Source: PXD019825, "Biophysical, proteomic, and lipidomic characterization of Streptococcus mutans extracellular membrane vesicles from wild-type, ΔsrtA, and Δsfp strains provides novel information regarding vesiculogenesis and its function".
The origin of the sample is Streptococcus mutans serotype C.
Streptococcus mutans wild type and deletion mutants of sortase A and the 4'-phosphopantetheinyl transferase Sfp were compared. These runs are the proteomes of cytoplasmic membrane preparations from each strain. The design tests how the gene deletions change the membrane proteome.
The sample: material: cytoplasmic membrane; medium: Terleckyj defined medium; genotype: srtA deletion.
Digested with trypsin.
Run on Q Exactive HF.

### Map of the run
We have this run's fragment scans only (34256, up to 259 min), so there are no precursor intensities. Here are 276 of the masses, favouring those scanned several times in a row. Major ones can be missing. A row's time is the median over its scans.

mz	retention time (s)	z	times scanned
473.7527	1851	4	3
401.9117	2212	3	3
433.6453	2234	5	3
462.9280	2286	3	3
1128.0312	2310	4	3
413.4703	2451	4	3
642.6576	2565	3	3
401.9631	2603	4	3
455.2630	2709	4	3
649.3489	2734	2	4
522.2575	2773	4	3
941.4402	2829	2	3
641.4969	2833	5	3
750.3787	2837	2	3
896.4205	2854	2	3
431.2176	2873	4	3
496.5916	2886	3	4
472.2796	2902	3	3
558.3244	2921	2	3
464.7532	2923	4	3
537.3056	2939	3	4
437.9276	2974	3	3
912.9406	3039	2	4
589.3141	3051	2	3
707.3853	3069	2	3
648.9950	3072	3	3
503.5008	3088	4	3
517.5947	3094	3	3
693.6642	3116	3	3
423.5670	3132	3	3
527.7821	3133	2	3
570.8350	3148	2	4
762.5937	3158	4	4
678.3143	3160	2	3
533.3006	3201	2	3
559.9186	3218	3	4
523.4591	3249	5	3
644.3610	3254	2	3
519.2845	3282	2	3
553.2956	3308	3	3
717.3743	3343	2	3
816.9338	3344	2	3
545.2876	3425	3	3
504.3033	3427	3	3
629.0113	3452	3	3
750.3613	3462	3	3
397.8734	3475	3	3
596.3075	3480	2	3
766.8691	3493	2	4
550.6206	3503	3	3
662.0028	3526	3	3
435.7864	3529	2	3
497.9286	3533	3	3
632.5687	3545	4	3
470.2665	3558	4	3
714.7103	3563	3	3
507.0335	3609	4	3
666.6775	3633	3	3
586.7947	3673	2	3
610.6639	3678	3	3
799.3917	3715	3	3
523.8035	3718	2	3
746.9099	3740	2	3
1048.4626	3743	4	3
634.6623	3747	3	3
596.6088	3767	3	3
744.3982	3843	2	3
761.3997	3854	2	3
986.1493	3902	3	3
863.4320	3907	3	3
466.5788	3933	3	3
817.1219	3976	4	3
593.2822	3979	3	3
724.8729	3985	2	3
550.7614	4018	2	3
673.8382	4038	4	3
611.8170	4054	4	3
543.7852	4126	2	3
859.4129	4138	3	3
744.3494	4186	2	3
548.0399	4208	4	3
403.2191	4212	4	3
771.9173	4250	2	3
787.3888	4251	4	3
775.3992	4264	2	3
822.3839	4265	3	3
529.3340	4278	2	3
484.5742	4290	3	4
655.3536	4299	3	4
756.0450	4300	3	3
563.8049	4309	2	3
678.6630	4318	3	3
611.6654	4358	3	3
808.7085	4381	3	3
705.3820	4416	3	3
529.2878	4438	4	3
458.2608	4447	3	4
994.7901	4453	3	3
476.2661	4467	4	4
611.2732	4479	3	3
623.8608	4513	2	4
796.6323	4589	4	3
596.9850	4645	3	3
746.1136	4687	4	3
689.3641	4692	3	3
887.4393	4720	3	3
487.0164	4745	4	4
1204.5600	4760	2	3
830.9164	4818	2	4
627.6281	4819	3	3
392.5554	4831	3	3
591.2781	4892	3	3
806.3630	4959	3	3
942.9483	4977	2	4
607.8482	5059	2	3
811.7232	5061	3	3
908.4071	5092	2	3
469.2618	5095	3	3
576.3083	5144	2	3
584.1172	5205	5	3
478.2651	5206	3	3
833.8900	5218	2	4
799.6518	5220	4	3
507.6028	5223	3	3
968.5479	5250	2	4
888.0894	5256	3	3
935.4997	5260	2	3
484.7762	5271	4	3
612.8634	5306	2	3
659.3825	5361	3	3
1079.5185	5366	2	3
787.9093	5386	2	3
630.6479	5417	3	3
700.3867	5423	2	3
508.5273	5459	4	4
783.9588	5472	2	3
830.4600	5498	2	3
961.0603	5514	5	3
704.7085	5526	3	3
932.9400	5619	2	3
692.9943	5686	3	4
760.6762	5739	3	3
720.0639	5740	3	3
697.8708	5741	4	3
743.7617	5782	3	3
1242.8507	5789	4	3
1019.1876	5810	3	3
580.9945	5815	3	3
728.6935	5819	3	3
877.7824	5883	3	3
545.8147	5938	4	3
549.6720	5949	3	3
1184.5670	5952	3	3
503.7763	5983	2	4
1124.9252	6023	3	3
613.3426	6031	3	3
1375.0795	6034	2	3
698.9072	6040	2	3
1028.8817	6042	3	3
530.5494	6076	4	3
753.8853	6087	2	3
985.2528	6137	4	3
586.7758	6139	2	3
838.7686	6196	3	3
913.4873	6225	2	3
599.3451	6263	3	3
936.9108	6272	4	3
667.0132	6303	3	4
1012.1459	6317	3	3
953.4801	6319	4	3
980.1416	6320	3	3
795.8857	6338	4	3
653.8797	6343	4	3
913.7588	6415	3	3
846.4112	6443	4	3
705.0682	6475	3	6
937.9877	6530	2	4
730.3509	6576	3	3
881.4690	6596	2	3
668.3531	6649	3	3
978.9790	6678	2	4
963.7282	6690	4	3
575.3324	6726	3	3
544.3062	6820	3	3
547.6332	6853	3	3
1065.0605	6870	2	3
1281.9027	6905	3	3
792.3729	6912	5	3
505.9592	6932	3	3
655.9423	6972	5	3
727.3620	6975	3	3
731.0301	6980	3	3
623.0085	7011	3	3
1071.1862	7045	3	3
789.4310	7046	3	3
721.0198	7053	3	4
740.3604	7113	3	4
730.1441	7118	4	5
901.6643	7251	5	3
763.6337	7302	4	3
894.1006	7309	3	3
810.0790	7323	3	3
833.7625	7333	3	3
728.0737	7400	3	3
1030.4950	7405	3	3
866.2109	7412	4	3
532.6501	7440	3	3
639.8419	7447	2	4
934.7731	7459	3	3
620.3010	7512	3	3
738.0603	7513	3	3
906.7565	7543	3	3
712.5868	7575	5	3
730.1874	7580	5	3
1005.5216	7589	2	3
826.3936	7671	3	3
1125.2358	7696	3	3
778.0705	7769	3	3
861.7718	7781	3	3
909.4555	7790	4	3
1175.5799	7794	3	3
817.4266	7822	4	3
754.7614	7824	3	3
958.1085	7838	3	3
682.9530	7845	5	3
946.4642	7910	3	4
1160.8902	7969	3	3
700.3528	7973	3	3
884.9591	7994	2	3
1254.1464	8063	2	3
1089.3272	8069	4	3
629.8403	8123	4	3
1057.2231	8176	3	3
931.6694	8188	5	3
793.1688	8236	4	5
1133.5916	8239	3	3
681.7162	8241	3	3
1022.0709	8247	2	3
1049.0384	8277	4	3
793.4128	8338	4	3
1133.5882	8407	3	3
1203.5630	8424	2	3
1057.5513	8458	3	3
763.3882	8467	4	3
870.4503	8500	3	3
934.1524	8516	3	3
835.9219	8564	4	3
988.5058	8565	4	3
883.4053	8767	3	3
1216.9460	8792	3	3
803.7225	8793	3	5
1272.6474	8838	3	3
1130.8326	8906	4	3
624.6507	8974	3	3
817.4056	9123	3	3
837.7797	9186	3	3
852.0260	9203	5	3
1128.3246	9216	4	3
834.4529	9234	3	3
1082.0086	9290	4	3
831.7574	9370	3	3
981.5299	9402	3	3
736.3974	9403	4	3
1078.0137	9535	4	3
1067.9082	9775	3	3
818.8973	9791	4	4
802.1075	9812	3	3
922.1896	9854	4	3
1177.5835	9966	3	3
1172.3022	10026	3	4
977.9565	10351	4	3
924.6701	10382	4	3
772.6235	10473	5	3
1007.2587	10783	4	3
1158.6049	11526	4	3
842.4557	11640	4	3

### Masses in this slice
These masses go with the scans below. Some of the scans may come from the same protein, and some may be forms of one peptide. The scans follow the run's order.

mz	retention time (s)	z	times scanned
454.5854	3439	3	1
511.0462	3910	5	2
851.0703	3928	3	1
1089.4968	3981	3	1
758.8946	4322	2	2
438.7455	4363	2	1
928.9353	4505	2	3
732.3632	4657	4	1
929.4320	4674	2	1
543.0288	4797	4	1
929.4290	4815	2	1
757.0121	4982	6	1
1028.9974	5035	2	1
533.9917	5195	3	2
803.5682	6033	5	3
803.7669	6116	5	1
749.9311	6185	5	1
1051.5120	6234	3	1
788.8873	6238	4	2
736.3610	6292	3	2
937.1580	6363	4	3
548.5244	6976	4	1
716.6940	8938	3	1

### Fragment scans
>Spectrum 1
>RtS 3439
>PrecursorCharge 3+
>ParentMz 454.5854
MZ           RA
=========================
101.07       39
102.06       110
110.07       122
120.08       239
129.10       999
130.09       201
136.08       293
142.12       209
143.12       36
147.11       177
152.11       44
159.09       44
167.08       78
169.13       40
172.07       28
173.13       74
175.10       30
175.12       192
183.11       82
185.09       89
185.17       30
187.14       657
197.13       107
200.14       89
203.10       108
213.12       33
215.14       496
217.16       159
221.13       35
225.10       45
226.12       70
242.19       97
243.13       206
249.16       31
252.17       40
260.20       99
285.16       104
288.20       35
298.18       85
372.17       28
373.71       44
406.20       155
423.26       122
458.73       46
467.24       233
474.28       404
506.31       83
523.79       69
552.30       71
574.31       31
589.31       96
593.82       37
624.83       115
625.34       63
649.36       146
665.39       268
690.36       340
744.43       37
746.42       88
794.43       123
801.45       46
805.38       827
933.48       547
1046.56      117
Best match: ITTLKN(+0.98)TDWLR
Probability correct: 0.99
From: Glucosyltransferase-I (gtfB, P08987)
Matched peaks: y(1) 175.12 | y(2) 288.20 | y(3) 474.28 | y(4) 589.31 | y(5) 690.36 | y(6) 805.38 | y(7) 933.48 | y(7)++ 467.24 | y(8) 1046.56 | y(8)++ 523.79 | y(9)++ 574.31 | y(10)++ 624.83 | b(2) 215.14 | y(7)-NH3++ 458.73 | b(2)-H2O 197.13 | b(3)-H2O 298.18 | a(2) 187.14 | internal TT-H2O 185.09 | internal TT 203.10 | internal LK 242.19 | imm W 159.09

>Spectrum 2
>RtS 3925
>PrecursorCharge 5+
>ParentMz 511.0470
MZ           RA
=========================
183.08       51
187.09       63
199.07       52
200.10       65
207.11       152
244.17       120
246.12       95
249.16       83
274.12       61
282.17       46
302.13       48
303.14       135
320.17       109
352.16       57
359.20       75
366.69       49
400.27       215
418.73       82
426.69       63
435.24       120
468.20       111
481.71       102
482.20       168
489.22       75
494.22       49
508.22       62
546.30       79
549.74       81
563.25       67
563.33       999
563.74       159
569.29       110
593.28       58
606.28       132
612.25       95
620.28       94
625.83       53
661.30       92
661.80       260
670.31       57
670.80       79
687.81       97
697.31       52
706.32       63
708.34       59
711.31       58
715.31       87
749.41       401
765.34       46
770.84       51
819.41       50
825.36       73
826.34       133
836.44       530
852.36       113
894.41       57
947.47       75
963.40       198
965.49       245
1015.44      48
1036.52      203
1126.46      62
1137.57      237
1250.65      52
Best match: SAQSFEHVDHYLTAESWYRPK
Probability correct: 0.90
From: Glucosyltransferase-I (gtfB, P08987)
Matched peaks: y(2) 244.17 | y(3) 400.27 | y(4) 563.33 | y(4)++ 282.17 | y(5) 749.41 | y(6) 836.44 | y(6)++ 418.73 | y(7) 965.49 | y(8) 1036.52 | y(9) 1137.57 | y(9)++ 569.29 | y(10) 1250.65 | y(10)++ 625.83 | y(4)-NH3 546.30 | y(5)-NH3++ 366.69 | y(6)-NH3 819.41 | y(7)-H2O 947.47 | internal AQ 200.10 | internal SW-CO 246.12 | internal SW 274.12 | internal TAE 302.13 | internal YR 320.17 | internal HVD 352.16 | internal HVDH 489.22

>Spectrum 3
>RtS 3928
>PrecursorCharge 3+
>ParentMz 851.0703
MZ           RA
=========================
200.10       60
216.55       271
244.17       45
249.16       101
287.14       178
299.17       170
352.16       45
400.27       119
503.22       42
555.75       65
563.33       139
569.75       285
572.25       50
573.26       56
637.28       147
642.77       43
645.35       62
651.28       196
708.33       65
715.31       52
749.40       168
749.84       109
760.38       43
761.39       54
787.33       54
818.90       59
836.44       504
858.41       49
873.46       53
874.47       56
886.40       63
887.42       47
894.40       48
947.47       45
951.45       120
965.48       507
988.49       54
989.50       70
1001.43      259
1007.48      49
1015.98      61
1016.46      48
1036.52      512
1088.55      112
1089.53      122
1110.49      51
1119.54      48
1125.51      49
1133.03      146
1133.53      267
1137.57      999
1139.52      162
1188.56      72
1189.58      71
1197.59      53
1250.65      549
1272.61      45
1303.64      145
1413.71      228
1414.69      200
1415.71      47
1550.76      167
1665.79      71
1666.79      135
The same neutral mass as scan 2, in a different charge state and at about the same time. The peaks in common include scan 2's y(3), y(4), y(5), y(6), y(7), y(8), y(9) and y(10).
Best match: SAQSFEHVDHYLTAESWYRPK
Probability correct: 0.99
From: Glucosyltransferase-I (gtfB, P08987)
Matched peaks: y(2) 244.17 | y(3) 400.27 | y(4) 563.33 | y(5) 749.40 | y(6) 836.44 | y(7) 965.48 | y(8) 1036.52 | y(9) 1137.57 | y(10) 1250.65 | y(11) 1413.71 | y(12) 1550.76 | y(13) 1665.79 | y(16)++ 1015.98 | y(17)++ 1089.53 | y(18)++ 1133.03 | b(3) 287.14 | b(7) 787.33 | b(8) 886.40 | b(9) 1001.43 | b(10)++ 569.75 | b(11)++ 651.28 | y(7)-H2O 947.47 | y(16)-NH3++ 1007.48 | y(19)-NH3++ 1188.56 | b(5)-H2O 503.22 | b(11)-NH3++ 642.77 | b(13)-NH3++ 749.84 | a(8) 858.41 | internal AQ 200.10 | y(18)++ 13C 1133.53 | y(13) 13C 1666.79

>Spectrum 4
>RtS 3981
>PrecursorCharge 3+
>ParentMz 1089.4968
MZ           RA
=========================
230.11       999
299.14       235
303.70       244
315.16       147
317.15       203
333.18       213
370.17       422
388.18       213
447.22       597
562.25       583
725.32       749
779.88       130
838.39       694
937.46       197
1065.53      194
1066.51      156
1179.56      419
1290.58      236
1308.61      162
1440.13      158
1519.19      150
Best match: TQSAWNSDSEKPFDDHLQ(+0.98)NGAVLYDNEGK
Probability correct: 0.55
Competing matches: TQSAWNSDSEKPFDDHLQN(+0.98)GAVLYDNEGK 0.20; TQSAWNSDSEKPFDDHLQNGAVLYDNEGK with an M+1 precursor 0.15
From: Glucosyltransferase-I (gtfB, P08987)
Matched peaks (top candidate): y(3) 333.18 | y(4) 447.22 | y(5) 562.25 | y(6) 725.32 | y(7) 838.39 | y(8) 937.46 | y(10) 1065.53 | y(11) 1179.56 | y(12) 1308.61 | y(14)++ 779.88 | y(25)++ 1440.13 | y(27)++ 1519.19 | b(2) 230.11 | b(3) 317.15 | b(4) 388.18 | y(3)-H2O 315.16 | y(12)-H2O 1290.58 | b(3)-H2O 299.14 | b(4)-H2O 370.17

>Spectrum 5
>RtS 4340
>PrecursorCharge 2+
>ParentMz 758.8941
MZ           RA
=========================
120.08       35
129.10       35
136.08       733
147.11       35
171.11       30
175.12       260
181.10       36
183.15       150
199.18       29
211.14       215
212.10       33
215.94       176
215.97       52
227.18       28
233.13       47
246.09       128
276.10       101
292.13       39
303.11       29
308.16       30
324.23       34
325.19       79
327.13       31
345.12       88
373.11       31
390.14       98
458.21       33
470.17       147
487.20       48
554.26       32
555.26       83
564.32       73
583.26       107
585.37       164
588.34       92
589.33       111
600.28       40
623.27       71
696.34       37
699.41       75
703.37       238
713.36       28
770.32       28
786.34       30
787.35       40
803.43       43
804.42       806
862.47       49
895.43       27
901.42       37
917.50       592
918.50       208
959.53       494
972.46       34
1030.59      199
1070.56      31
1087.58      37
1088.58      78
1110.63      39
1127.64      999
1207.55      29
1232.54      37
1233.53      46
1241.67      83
Best match: SGMNPLITNSLVN(+0.98)R
Probability correct: 0.70
Competing matches: SGMNPLITN(+0.98)SLVNR 0.25
Too few site-determining ions to place the modification firmly.
From: Glucosyltransferase-I (gtfB, P08987) (or a close relative)
Matched peaks (top candidate): y(1) 175.12 | y(5) 589.33 | y(6) 703.37 | y(7) 804.42 | y(8) 917.50 | y(9) 1030.59 | y(10) 1127.64 | y(10)++ 564.32 | y(11) 1241.67 | b(3) 276.10 | b(4) 390.14 | b(5) 487.20 | b(6) 600.28 | b(7) 713.36 | y(10)-NH3 1110.63 | b(4)-NH3 373.11 | b(5)-NH3 470.17 | b(6)-NH3 583.26 | b(7)-NH3 696.34 | internal PL-CO 183.15 | internal LI-CO 199.18 | internal PL 211.14 | internal NP 212.10 | internal LI 227.18 | internal MN 246.09 | internal GMN 303.11 | internal PLI 324.23 | internal NPL 325.19

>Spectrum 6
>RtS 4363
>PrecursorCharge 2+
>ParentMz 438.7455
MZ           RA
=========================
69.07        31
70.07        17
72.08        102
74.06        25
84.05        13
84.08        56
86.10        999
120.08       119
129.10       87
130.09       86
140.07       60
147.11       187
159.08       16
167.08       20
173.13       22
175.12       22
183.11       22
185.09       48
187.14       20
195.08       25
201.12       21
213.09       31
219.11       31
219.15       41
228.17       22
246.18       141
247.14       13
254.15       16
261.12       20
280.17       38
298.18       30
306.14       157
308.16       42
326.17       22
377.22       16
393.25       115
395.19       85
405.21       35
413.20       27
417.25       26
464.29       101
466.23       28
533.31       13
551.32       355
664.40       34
Best match: (-17.03)-QTISAFVK
Probability correct: 0.99
From: Glucosyltransferase-I (gtfB, P08987) (or a close relative)
Matched peaks: y(1) 147.11 | y(2) 246.18 | y(3) 393.25 | y(4) 464.29 | y(5) 551.32 | y(6) 664.40 | b(2) 213.09 | b(3) 326.17 | b(4) 413.20 | y(1)-H2O 129.10 | y(1)-NH3 130.09 | y(2)-H2O 228.17 | y(5)-H2O 533.31 | b(2)-H2O 195.08 | b(3)-H2O 308.16 | b(4)-H2O 395.19 | b(5)-H2O 466.23 | a(1) 84.05 | a(2) 185.09 | a(3) 298.18 | internal SA 159.08 | internal IS-CO 173.13 | internal IS-H2O 183.11 | internal IS 201.12 | internal AF 219.11 | internal FV-CO 219.15 | internal FV 247.14 | internal SAF 306.14 | internal SAFV 405.21 | imm V 72.08 | imm T 74.06 | imm K-NH3 84.08 | imm L/I 86.10 | imm F 120.08

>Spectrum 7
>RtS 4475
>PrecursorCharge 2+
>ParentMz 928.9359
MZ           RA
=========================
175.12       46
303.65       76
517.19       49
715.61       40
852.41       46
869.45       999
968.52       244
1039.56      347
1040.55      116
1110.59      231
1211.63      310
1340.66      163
Best match: TDDNAETAAVPSYSFIR
Probability correct: 0.90
From: Glucosyltransferase-I (gtfB, P08987) (or a close relative)
Matched peaks: y(1) 175.12 | y(7) 869.45 | y(8) 968.52 | y(9) 1039.56 | y(10) 1110.59 | y(11) 1211.63 | y(12) 1340.66 | b(5) 517.19 | y(7)-NH3 852.41

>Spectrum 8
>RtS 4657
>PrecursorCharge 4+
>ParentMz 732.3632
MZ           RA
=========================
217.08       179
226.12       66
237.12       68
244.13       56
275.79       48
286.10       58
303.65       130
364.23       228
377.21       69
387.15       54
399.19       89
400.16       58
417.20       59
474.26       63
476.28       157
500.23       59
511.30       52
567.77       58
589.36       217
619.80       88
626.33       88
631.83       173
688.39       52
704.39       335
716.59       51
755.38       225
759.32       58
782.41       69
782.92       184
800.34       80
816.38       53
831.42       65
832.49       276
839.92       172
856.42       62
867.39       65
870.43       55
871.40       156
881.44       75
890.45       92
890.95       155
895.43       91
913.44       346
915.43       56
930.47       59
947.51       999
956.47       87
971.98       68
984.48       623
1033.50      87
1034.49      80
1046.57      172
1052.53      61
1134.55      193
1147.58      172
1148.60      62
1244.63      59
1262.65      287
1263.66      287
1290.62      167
Best match: ILHFDETGAYTDTSIDTVN(+0.98)KDIVTTR
Probability correct: 0.99
From: Glucosyltransferase-I (gtfB, P08987)
Matched peaks: y(3) 377.21 | y(4) 476.28 | y(5) 589.36 | y(6) 704.39 | y(7) 832.49 | y(8) 947.51 | y(8)++ 474.26 | y(9) 1046.57 | y(11) 1262.65 | y(11)++ 631.83 | y(14)++ 782.41 | y(15)++ 839.92 | y(16)++ 890.45 | y(17)++ 971.98 | b(3) 364.23 | b(4) 511.30 | b(5) 626.33 | b(6) 755.38 | b(7) 856.42 | b(8) 913.44 | b(9) 984.48 | y(11)-H2O 1244.63 | y(15)-NH3++ 831.42 | y(16)-H2O++ 881.44 | b(8)-H2O 895.43 | internal TD 217.08 | internal N(+0.98)K 244.13 | internal HFD 400.16 | internal DTSI 417.20 | y(16)++ 13C 890.95 | y(11) 13C 1263.66

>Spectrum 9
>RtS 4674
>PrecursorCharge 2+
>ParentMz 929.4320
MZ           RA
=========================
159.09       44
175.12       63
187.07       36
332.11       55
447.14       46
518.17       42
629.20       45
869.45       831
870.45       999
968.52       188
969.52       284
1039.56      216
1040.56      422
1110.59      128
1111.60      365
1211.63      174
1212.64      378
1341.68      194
Best match: no reliable match

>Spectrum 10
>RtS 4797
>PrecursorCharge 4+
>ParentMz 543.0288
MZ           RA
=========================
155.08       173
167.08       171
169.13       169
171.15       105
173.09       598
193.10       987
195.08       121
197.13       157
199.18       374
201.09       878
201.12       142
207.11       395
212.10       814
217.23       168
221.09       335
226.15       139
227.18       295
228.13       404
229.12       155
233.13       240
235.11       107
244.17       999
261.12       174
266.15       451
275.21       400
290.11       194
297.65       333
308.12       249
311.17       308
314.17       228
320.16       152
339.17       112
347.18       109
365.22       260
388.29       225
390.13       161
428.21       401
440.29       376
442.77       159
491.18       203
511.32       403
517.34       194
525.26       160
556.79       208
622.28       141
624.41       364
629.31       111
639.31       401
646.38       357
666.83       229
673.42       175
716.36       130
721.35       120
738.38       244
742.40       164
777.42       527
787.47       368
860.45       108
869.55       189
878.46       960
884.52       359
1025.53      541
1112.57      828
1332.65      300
Best match: AEINPNVVGYSFTMEEIKK
Probability correct: 0.99
From: Glucosyltransferase-I (gtfB, P08987) (or a close relative)
Matched peaks: y(2) 275.21 | y(3) 388.29 | y(4) 517.34 | y(5) 646.38 | y(6) 777.42 | y(7) 878.46 | y(8) 1025.53 | y(9) 1112.57 | y(9)++ 556.79 | y(11) 1332.65 | y(11)++ 666.83 | y(12)++ 716.36 | b(2) 201.09 | b(3) 314.17 | b(4) 428.21 | b(5) 525.26 | b(6) 639.31 | b(7) 738.38 | y(7)-H2O 860.45 | y(10)-H2O++ 629.31 | b(6)-NH3 622.28 | b(7)-NH3 721.35 | a(2) 173.09 | internal GY-CO 193.10 | internal SF-CO 207.11 | internal NP 212.10 | internal GY 221.09 | internal IN 228.13 | internal SF 235.11 | internal GYS-H2O 290.11 | internal GYS 308.12 | internal PNV 311.17 | internal VGY 320.16 | internal MEE 390.13 | internal TMEE 491.18
Likely interfering peptide: ILVETDAPYLAPVPK, charge 3, m/z 542.64; its peaks: b(2) 227.18 | y(2) 244.17 | y(4) 440.29 | y(5) 511.32 | b(7) 742.40 | y(7) 787.47 | y(8) 884.52

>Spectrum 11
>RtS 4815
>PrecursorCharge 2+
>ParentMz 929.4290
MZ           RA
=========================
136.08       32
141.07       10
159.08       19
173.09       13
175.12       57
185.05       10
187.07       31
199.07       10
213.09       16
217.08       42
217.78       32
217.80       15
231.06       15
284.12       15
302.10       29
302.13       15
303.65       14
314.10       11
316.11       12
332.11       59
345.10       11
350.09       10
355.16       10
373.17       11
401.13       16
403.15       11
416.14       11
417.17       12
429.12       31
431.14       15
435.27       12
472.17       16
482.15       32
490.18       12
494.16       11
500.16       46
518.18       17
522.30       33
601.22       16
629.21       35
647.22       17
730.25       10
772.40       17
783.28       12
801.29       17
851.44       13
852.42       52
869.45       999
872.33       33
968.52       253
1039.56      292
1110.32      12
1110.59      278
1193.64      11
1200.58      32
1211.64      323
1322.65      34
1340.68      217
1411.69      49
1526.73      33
Relative to scan 7, this peptide measures about 0.99 Da heavier. The peaks in common include that scan's y(1), y(7), y(8), y(9), y(10), y(11) and y(12). Moved by the same mass: that scan's b(5) to 518.18.
Best match: TDDN(+0.98)AETAAVPSYSFIR
Probability correct: 0.98
From: Glucosyltransferase-I (gtfB, P08987) (or a close relative)
Matched peaks: y(1) 175.12 | y(3) 435.27 | y(4) 522.30 | y(6) 772.40 | y(7) 869.45 | y(8) 968.52 | y(9) 1039.56 | y(10) 1110.59 | y(11) 1211.64 | y(12) 1340.68 | b(2) 217.08 | b(3) 332.11 | b(5) 518.18 | b(6) 647.22 | y(7)-H2O 851.44 | y(7)-NH3 852.42 | b(2)-H2O 199.07 | b(3)-H2O 314.10 | b(4)-H2O 429.12 | b(5)-H2O 500.16 | b(6)-H2O 629.21 | b(7)-H2O 730.25 | b(8)-H2O 801.29 | b(9)-H2O 872.33 | a(5) 490.18 | internal N(+0.98)A-CO 159.08 | internal TA 173.09 | internal N(+0.98)A 187.07 | internal DD 231.06 | internal AET-H2O 284.12 | internal DN(+0.98)A 302.10 | internal AET 302.13 | internal N(+0.98)AE 316.11 | internal AETA 373.17 | internal DN(+0.98)AE 431.14 | imm Y 136.08

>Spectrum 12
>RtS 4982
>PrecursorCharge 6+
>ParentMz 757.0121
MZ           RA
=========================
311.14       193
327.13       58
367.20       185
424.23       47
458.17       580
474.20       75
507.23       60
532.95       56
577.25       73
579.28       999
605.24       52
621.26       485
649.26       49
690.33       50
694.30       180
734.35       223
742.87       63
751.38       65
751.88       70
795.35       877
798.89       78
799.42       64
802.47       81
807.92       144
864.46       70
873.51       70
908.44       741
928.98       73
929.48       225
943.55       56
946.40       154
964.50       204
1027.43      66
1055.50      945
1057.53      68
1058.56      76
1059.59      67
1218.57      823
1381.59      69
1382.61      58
Best match: GIHKNDKAANDHLSILEAWSDNDTPYLHDDGDNMINMDNK
Probability correct: 0.90
From: Glucosyltransferase-I (gtfB, P08987)
Matched peaks: y(4) 507.23 | y(5) 621.26 | y(5)++ 311.14 | y(6) 734.35 | y(16)++ 946.40 | b(8) 864.46 | b(14)++ 751.38 | b(15)++ 807.92 | b(17)++ 928.98 | b(18)++ 964.50 | b(19)++ 1057.53 | b(8)-NH3++ 424.23 | b(14)-NH3++ 742.87 | b(15)-NH3++ 799.42 | internal DNMI 474.20 | b(14)++ 13C 751.88
Likely interfering peptide: MYYFITDPDGYK, charge 2, m/z 756.84; its peaks: y(3) 367.20 | b(3) 458.17 | y(5) 579.28 | b(4) 605.24 | y(6) 694.30 | y(7) 795.35 | y(8) 908.44 | y(9) 1055.50 | y(10) 1218.57

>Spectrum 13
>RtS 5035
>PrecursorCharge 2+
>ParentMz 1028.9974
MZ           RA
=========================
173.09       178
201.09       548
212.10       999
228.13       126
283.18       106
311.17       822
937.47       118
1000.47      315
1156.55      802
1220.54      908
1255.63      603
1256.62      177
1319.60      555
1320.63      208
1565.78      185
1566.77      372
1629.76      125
Compared with scan 10, this peptide measures about 112.11 Da lighter. The peaks in common include that scan's b(2). Shifted by that mass: that scan's y(9) to 1000.47 (y(8) here), y(11) to 1220.54 (y(10) here).
Best match: AEINPNVVGYSFTM(+15.99)EEIK
Probability correct: 0.90
From: Glucosyltransferase-I (gtfB, P08987) (or a close relative)
Matched peaks: y(8) 1000.47 | y(10) 1220.54 | y(11) 1319.60 | y(14) 1629.76 | b(2) 201.09 | y(14)-CH4SO 1565.78 | a(2) 173.09 | internal PNV 311.17

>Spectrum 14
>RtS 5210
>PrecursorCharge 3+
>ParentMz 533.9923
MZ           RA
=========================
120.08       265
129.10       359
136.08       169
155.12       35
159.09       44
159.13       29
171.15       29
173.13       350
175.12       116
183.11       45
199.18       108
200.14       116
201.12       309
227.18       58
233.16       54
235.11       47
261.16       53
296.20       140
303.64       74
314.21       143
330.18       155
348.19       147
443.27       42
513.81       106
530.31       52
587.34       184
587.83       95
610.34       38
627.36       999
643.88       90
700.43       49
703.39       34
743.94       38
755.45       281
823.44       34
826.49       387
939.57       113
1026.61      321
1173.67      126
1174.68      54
Best match: LSLLFSLAKPLNQR
Probability correct: 0.99
From: Glucosyltransferase-I (gtfB, P08987)
Matched peaks: y(1) 175.12 | y(4) 530.31 | y(5) 627.36 | y(6) 755.45 | y(7) 826.49 | y(8) 939.57 | y(9) 1026.61 | y(9)++ 513.81 | y(10) 1173.67 | y(10)++ 587.34 | y(11)++ 643.88 | y(12)++ 700.43 | y(13)++ 743.94 | b(2) 201.12 | b(3) 314.21 | y(5)-NH3 610.34 | b(2)-H2O 183.11 | b(3)-H2O 296.20 | a(2) 173.13 | internal LL-CO 199.18 | internal AK 200.14 | internal LL 227.18 | internal LF-CO 233.16 | internal FS 235.11 | internal LF 261.16 | internal LFS-H2O 330.18 | internal LFS 348.19 | imm F 120.08

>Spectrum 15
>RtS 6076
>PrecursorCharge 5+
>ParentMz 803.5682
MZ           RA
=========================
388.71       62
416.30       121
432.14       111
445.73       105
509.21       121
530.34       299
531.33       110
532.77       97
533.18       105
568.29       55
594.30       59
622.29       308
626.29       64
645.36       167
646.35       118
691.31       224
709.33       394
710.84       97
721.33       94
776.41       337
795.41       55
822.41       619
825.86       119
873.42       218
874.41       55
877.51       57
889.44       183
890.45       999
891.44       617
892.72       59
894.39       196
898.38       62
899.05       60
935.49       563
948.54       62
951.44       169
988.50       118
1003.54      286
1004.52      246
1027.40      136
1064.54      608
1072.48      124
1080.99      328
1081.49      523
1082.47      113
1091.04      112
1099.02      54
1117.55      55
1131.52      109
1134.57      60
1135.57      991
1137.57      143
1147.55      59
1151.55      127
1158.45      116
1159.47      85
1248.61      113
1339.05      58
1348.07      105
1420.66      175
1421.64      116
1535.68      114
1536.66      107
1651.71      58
Best match: AANDHLSILEAWSDNDTPYLHDDGDNMINMDNKLR
Probability correct: 0.99
From: Glucosyltransferase-I (gtfB, P08987)
Matched peaks: y(3) 416.30 | y(4) 530.34 | y(5) 645.36 | y(6) 776.41 | y(6)++ 388.71 | y(7) 890.45 | y(7)++ 445.73 | y(8) 1003.54 | y(9) 1134.57 | y(10) 1248.61 | y(12) 1420.66 | y(12)++ 710.84 | y(13) 1535.68 | y(14)++ 825.86 | y(15)++ 894.39 | y(18)++ 1080.99 | y(19)++ 1131.52 | y(23)+++ 898.38 | b(5) 509.21 | b(6) 622.29 | b(7) 709.33 | b(8) 822.41 | b(9) 935.49 | b(10) 1064.54 | b(10)++ 532.77 | b(11) 1135.57 | b(11)++ 568.29 | y(7)-NH3 873.42 | y(18)-NH3++ 1072.48 | b(7)-H2O 691.31 | b(11)-H2O 1117.55 | a(6) 594.30 | internal SDND 432.14 | internal PYLHD 626.29 | y(18)++ 13C 1081.49

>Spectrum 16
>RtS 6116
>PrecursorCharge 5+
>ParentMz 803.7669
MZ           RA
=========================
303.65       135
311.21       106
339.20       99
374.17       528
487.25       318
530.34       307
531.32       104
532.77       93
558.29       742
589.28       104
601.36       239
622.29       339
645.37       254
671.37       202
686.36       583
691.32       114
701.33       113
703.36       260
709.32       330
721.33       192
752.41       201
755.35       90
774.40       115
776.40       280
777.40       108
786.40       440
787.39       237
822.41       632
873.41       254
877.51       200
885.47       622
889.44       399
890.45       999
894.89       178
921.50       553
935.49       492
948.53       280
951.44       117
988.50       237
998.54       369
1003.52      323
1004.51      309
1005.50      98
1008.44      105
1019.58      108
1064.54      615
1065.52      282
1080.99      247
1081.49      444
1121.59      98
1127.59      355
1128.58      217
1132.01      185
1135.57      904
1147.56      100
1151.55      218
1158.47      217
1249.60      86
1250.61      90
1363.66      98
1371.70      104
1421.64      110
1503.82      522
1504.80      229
Against scan 15, the neutral mass is about 0.99 Da heavier. Recurring here: that scan's b(10), b(10)++, b(11), y(4), y(5), y(6), y(7) and y(8). Moved by the same mass, divided by the ion's charge: scan 15's y(10) to 1249.60, y(12) to 1421.64, y(15)++ to 894.89, y(18)++ to 1081.49, y(19)++ to 1132.01.
Best match: AANDHLSILEAWSDNDTPYLHDDGDN(+0.98)MINMDNKLR
Probability correct: 0.90
Competing matches: AANDHLSILEAWSDNDTPYLHDDGDNMINMDNKLR with an M+1 precursor 0.05
From: Glucosyltransferase-I (gtfB, P08987)
Matched peaks (top candidate): y(4) 530.34 | y(5) 645.37 | y(6) 776.40 | y(7) 890.45 | y(8) 1003.52 | y(10) 1249.60 | y(12) 1421.64 | y(15)++ 894.89 | y(16)++ 951.44 | y(18)++ 1081.49 | y(18)+++ 721.33 | y(19)++ 1132.01 | b(6) 622.29 | b(7) 709.32 | b(8) 822.41 | b(9) 935.49 | b(10) 1064.54 | b(10)++ 532.77 | b(11) 1135.57 | y(7)-NH3 873.41 | b(7)-H2O 691.32 | y(10) 13C 1250.61

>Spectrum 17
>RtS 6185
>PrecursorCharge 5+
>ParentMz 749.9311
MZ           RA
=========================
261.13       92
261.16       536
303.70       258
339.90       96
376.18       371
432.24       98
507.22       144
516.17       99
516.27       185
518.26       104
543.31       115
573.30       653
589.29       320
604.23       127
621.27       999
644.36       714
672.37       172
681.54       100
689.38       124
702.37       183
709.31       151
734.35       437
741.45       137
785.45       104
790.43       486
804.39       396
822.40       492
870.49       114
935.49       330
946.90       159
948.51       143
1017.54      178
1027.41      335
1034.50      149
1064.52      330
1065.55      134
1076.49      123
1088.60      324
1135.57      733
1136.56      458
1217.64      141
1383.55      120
Best match: AANDHLSILEAWSDNDTPYLHDDGDNMINMDNK with an M+1 precursor
Probability correct: 0.70
Competing matches: AANDHLSILEAWSDNDTPYLHDDGDN(+0.98)MINMDNK 0.15
A deamidated peptide is hard to tell from a heavier isotope of the unmodified one.
From: Glucosyltransferase-I (gtfB, P08987)
Matched peaks (top candidate): y(2) 261.16 | y(3) 376.18 | y(4) 507.22 | y(5) 621.27 | y(6) 734.35 | b(8) 822.40 | b(9) 935.49 | b(11) 1135.57 | y(5)-NH3 604.23 | b(8)-H2O 804.39

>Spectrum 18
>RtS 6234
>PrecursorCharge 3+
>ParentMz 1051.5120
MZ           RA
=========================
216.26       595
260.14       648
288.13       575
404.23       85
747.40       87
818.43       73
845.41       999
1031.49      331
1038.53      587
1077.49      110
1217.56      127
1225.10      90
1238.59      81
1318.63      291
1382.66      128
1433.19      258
Best match: TWTQSTEKDFRPLLMTWWPSQETQR
Probability correct: 0.90
From: Glucosyltransferase-I (gtfB, P08987)
Matched peaks: y(3) 404.23 | y(7) 845.41 | y(8) 1031.49 | y(9) 1217.56 | y(10) 1318.63 | y(16)++ 1038.53 | y(22)++ 1382.66 | y(23)++ 1433.19 | b(2) 288.13 | b(9) 1077.49 | a(2) 260.14

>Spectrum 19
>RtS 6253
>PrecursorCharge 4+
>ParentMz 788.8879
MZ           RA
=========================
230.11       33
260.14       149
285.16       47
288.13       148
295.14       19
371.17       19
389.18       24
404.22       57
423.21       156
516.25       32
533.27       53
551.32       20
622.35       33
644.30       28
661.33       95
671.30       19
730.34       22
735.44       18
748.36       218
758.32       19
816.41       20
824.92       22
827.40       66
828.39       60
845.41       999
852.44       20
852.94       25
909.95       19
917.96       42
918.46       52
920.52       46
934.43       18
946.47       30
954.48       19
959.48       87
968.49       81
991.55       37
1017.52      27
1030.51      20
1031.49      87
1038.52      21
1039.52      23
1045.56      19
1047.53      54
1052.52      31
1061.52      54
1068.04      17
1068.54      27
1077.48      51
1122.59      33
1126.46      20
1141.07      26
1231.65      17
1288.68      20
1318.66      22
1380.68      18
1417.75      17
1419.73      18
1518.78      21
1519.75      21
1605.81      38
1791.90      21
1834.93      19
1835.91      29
The same neutral mass as scan 18, at another charge and at about the same time. Shared peaks include that scan's b(2), b(9), y(3), y(7), y(8) and y(16)++.
Best match: TWTQSTEKDFRPLLMTWWPSQETQR
Probability correct: 0.99
From: Glucosyltransferase-I (gtfB, P08987)
Matched peaks: y(3) 404.22 | y(4) 533.27 | y(5) 661.33 | y(6) 748.36 | y(7) 845.41 | y(7)++ 423.21 | y(8) 1031.49 | y(8)++ 516.25 | y(16)++ 1038.52 | y(21)++ 1318.66 | b(2) 288.13 | b(3) 389.18 | b(9) 1077.48 | b(14)++ 852.44 | b(15) 1834.93 | b(15)++ 917.96 | b(16)++ 968.49 | b(17)++ 1061.52 | y(5)-NH3 644.30 | y(6)-H2O 730.34 | y(7)-H2O 827.40 | b(3)-H2O 371.17 | b(16)-H2O++ 959.48 | b(17)-H2O++ 1052.52 | a(2) 260.14 | internal TQ 230.11 | internal PSQETQ 671.30 | b(14)++ 13C 852.94 | b(15)++ 13C 918.46

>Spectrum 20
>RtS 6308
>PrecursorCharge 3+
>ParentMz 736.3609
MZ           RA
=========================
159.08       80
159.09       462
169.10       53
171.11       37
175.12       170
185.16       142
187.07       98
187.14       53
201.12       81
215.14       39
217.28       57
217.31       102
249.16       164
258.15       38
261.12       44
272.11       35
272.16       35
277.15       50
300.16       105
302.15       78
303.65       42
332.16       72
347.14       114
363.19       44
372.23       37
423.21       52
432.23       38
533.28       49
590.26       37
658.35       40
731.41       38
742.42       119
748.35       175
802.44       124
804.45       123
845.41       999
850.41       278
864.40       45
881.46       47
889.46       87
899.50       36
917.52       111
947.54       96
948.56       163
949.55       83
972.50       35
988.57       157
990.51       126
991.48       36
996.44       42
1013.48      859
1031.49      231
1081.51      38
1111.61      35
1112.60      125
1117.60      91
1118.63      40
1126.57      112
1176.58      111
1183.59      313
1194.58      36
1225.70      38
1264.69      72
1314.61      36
Against scan 19, this peptide measures about 945.46 Da lighter. Recurring here: scan 19's y(6), y(7), y(7)++ and y(8). Shifted by that mass: that scan's b(15) to 889.46 (b(7) here).
Best match: DFRPLLM(+15.99)TWWPSQETQR
Probability correct: 0.99
From: Glucosyltransferase-I (gtfB, P08987)
Matched peaks: y(1) 175.12 | y(6) 748.35 | y(7) 845.41 | y(7)++ 423.21 | y(8) 1031.49 | b(6) 742.42 | b(7) 889.46 | b(8) 990.51 | b(9) 1176.58 | y(8)-H2O 1013.48 | b(8)-H2O 972.50 | internal LM(+15.99) 261.12 | imm W 159.09

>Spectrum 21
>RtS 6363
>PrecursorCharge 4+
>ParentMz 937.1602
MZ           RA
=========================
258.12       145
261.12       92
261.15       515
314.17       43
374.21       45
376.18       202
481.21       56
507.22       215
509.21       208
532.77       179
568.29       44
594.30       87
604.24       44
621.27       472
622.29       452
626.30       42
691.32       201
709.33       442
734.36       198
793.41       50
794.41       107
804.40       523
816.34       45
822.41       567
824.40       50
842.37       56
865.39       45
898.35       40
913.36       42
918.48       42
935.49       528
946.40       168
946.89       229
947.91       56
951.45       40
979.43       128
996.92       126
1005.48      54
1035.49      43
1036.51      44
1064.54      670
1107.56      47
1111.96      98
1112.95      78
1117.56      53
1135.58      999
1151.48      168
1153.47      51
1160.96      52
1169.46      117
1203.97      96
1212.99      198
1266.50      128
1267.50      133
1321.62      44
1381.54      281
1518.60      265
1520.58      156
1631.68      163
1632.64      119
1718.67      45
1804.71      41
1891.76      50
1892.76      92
Compared with scan 16, this peptide measures about 269.19 Da lighter. The peaks in common include that scan's b(6), b(7), b(8), b(9), b(10), b(10)++ and b(11). Moved by the same mass: that scan's y(4) to 261.15 (y(2) here), y(5) to 376.18 (y(3) here), y(6) to 507.22 (y(4) here), y(7) to 621.27 (y(5) here).
Best match: AANDHLSILEAWSDN(+0.98)DTPYLHDDGDNMINMDNK
Probability correct: 0.80
Competing matches: AANDHLSILEAWSDNDTPYLHDDGDNMINMDNK with an M+1 precursor 0.15
A deamidated peptide is hard to tell from a heavier isotope of the unmodified one.
From: Glucosyltransferase-I (gtfB, P08987)
Matched peaks (top candidate): y(2) 261.15 | y(3) 376.18 | y(4) 507.22 | y(5) 621.27 | y(6) 734.36 | y(7) 865.39 | y(8) 979.43 | y(10) 1151.48 | y(11) 1266.50 | y(12) 1381.54 | y(13) 1518.60 | y(14) 1631.68 | y(14)++ 816.34 | y(16)++ 946.40 | y(17)++ 996.92 | y(19)++ 1111.96 | y(20)++ 1169.46 | y(21)++ 1212.99 | b(5) 509.21 | b(6) 622.29 | b(7) 709.33 | b(8) 822.41 | b(9) 935.49 | b(10) 1064.54 | b(10)++ 532.77 | b(11) 1135.58 | b(11)++ 568.29 | y(5)-NH3 604.24 | y(8)-H2O++ 481.21 | y(20)-NH3++ 1160.96 | y(21)-H2O++ 1203.97 | b(7)-H2O 691.32 | b(8)-H2O 804.40 | b(9)-NH3 918.48 | b(11)-H2O 1117.56 | a(6) 594.30 | a(8) 794.41 | internal AW 258.12 | internal PY 261.12 | internal LEA 314.17 | internal PYL 374.21 | y(11) 13C 1267.50

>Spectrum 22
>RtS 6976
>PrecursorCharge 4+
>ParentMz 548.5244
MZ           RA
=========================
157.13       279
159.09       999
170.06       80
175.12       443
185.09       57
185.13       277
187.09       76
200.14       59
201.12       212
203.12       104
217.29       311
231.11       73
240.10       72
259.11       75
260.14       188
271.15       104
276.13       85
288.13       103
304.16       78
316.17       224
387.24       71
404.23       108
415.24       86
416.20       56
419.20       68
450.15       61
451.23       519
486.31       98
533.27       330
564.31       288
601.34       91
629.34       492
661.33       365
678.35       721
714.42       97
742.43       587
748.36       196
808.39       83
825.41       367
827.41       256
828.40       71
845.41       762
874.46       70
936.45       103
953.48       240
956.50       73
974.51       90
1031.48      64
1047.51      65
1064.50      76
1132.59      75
Compared with scan 20, this peptide measures about 15.99 Da lighter. The peaks in common include that scan's b(6), y(1), y(6), y(7) and y(8). Shifted by that mass: scan 20's b(8) to 974.51.
Best match: DFRPLLMTWWPSQETQR
Probability correct: 0.99
From: Glucosyltransferase-I (gtfB, P08987)
Matched peaks: y(1) 175.12 | y(3) 404.23 | y(4) 533.27 | y(5) 661.33 | y(6) 748.36 | y(7) 845.41 | y(8) 1031.48 | b(3) 419.20 | b(5) 629.34 | b(6) 742.43 | b(8) 974.51 | y(7)-H2O 827.41 | b(8)-H2O 956.50 | b(15)-NH3++ 936.45 | a(5) 601.34 | a(6) 714.42 | internal PS 185.09 | internal TW-CO 260.14 | internal TW 288.13 | imm W 159.09
Likely interfering peptide: LAMVFQQFNLFER, charge 3, m/z 548.28; its peaks: b(2) 185.13 | y(2) 304.16 | b(3) 316.17 | b(4) 415.24 | y(3) 451.23 | y(4) 564.31 | y(5) 678.35

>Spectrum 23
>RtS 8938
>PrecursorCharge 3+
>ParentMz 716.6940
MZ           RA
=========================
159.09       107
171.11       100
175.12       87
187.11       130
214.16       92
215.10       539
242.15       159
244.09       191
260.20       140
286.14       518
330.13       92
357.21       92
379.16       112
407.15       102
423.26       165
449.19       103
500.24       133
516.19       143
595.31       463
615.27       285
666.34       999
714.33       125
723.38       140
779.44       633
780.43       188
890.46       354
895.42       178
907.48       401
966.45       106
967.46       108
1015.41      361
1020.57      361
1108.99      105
Best match: VDAVDN(+0.98)VDADLLQIAGDYLK
Probability correct: 0.95
From: Glucosyltransferase-I (gtfB, P08987) (or a close relative)
Matched peaks: y(2) 260.20 | y(3) 423.26 | y(5) 595.31 | y(6) 666.34 | y(8) 907.48 | y(9) 1020.57 | b(2) 215.10 | b(3) 286.14 | b(5) 500.24 | b(6) 615.27 | b(7) 714.33 | b(10) 1015.41 | y(8)-NH3 890.46 | a(2) 187.11 | internal AV 171.11 | internal LQ-CO 214.16 | internal LQ 242.15 | internal AGD 244.09 | internal VDN(+0.98) 330.13 | internal AGDY 407.15

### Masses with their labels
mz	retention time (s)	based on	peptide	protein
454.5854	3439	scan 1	ITTLKN(+0.98)TDWLR	gtfB
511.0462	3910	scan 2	SAQSFEHVDHYLTAESWYRPK	gtfB
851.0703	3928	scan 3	SAQSFEHVDHYLTAESWYRPK	gtfB
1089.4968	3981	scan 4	TQSAWNSDSEKPFDDHLQ(+0.98)NGAVLYDNEGK (modification uncertain)	gtfB
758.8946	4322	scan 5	SGMNPLITNSLVN(+0.98)R (site uncertain)	gtfB (or a close relative)
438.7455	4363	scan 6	(-17.03)-QTISAFVK	gtfB (or a close relative)
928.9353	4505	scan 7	TDDNAETAAVPSYSFIR	gtfB (or a close relative)
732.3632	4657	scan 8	ILHFDETGAYTDTSIDTVN(+0.98)KDIVTTR	gtfB
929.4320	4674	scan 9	unknown	-
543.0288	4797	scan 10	AEINPNVVGYSFTMEEIKK	gtfB (or a close relative)
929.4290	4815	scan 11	TDDN(+0.98)AETAAVPSYSFIR	gtfB (or a close relative)
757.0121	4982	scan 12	GIHKNDKAANDHLSILEAWSDNDTPYLHDDGDNMINMDNK	gtfB
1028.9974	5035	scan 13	AEINPNVVGYSFTM(+15.99)EEIK	gtfB (or a close relative)
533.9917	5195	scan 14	LSLLFSLAKPLNQR	gtfB
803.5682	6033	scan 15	AANDHLSILEAWSDNDTPYLHDDGDNMINMDNKLR	gtfB
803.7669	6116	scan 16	AANDHLSILEAWSDNDTPYLHDDGDN(+0.98)MINMDNKLR (modification uncertain)	gtfB
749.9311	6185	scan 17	AANDHLSILEAWSDNDTPYLHDDGDNMINMDNK with an M+1 precursor (uncertain)	gtfB
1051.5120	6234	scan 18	TWTQSTEKDFRPLLMTWWPSQETQR	gtfB
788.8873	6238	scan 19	TWTQSTEKDFRPLLMTWWPSQETQR	gtfB
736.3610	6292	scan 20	DFRPLLM(+15.99)TWWPSQETQR	gtfB
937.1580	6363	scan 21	AANDHLSILEAWSDN(+0.98)DTPYLHDDGDNMINMDNK (uncertain)	gtfB
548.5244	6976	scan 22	DFRPLLMTWWPSQETQR	gtfB
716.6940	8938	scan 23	VDAVDN(+0.98)VDADLLQIAGDYLK	gtfB (or a close relative)

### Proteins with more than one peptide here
- Scans 1, 2, 3, 4, 5, 6, 7, 8, 10, 11, 12, 13, 14, 15, 16, 17, 18, 19, 20, 21, 22 and 23: 16 peptides of Glucosyltransferase-I (gtfB, P08987). These scans cover residues 190-215, 229-249, 257-281, 321-368, 450-469, 473-559 and 575-593 of its 1476 residues. 6 of the peptides could also come from a close relative.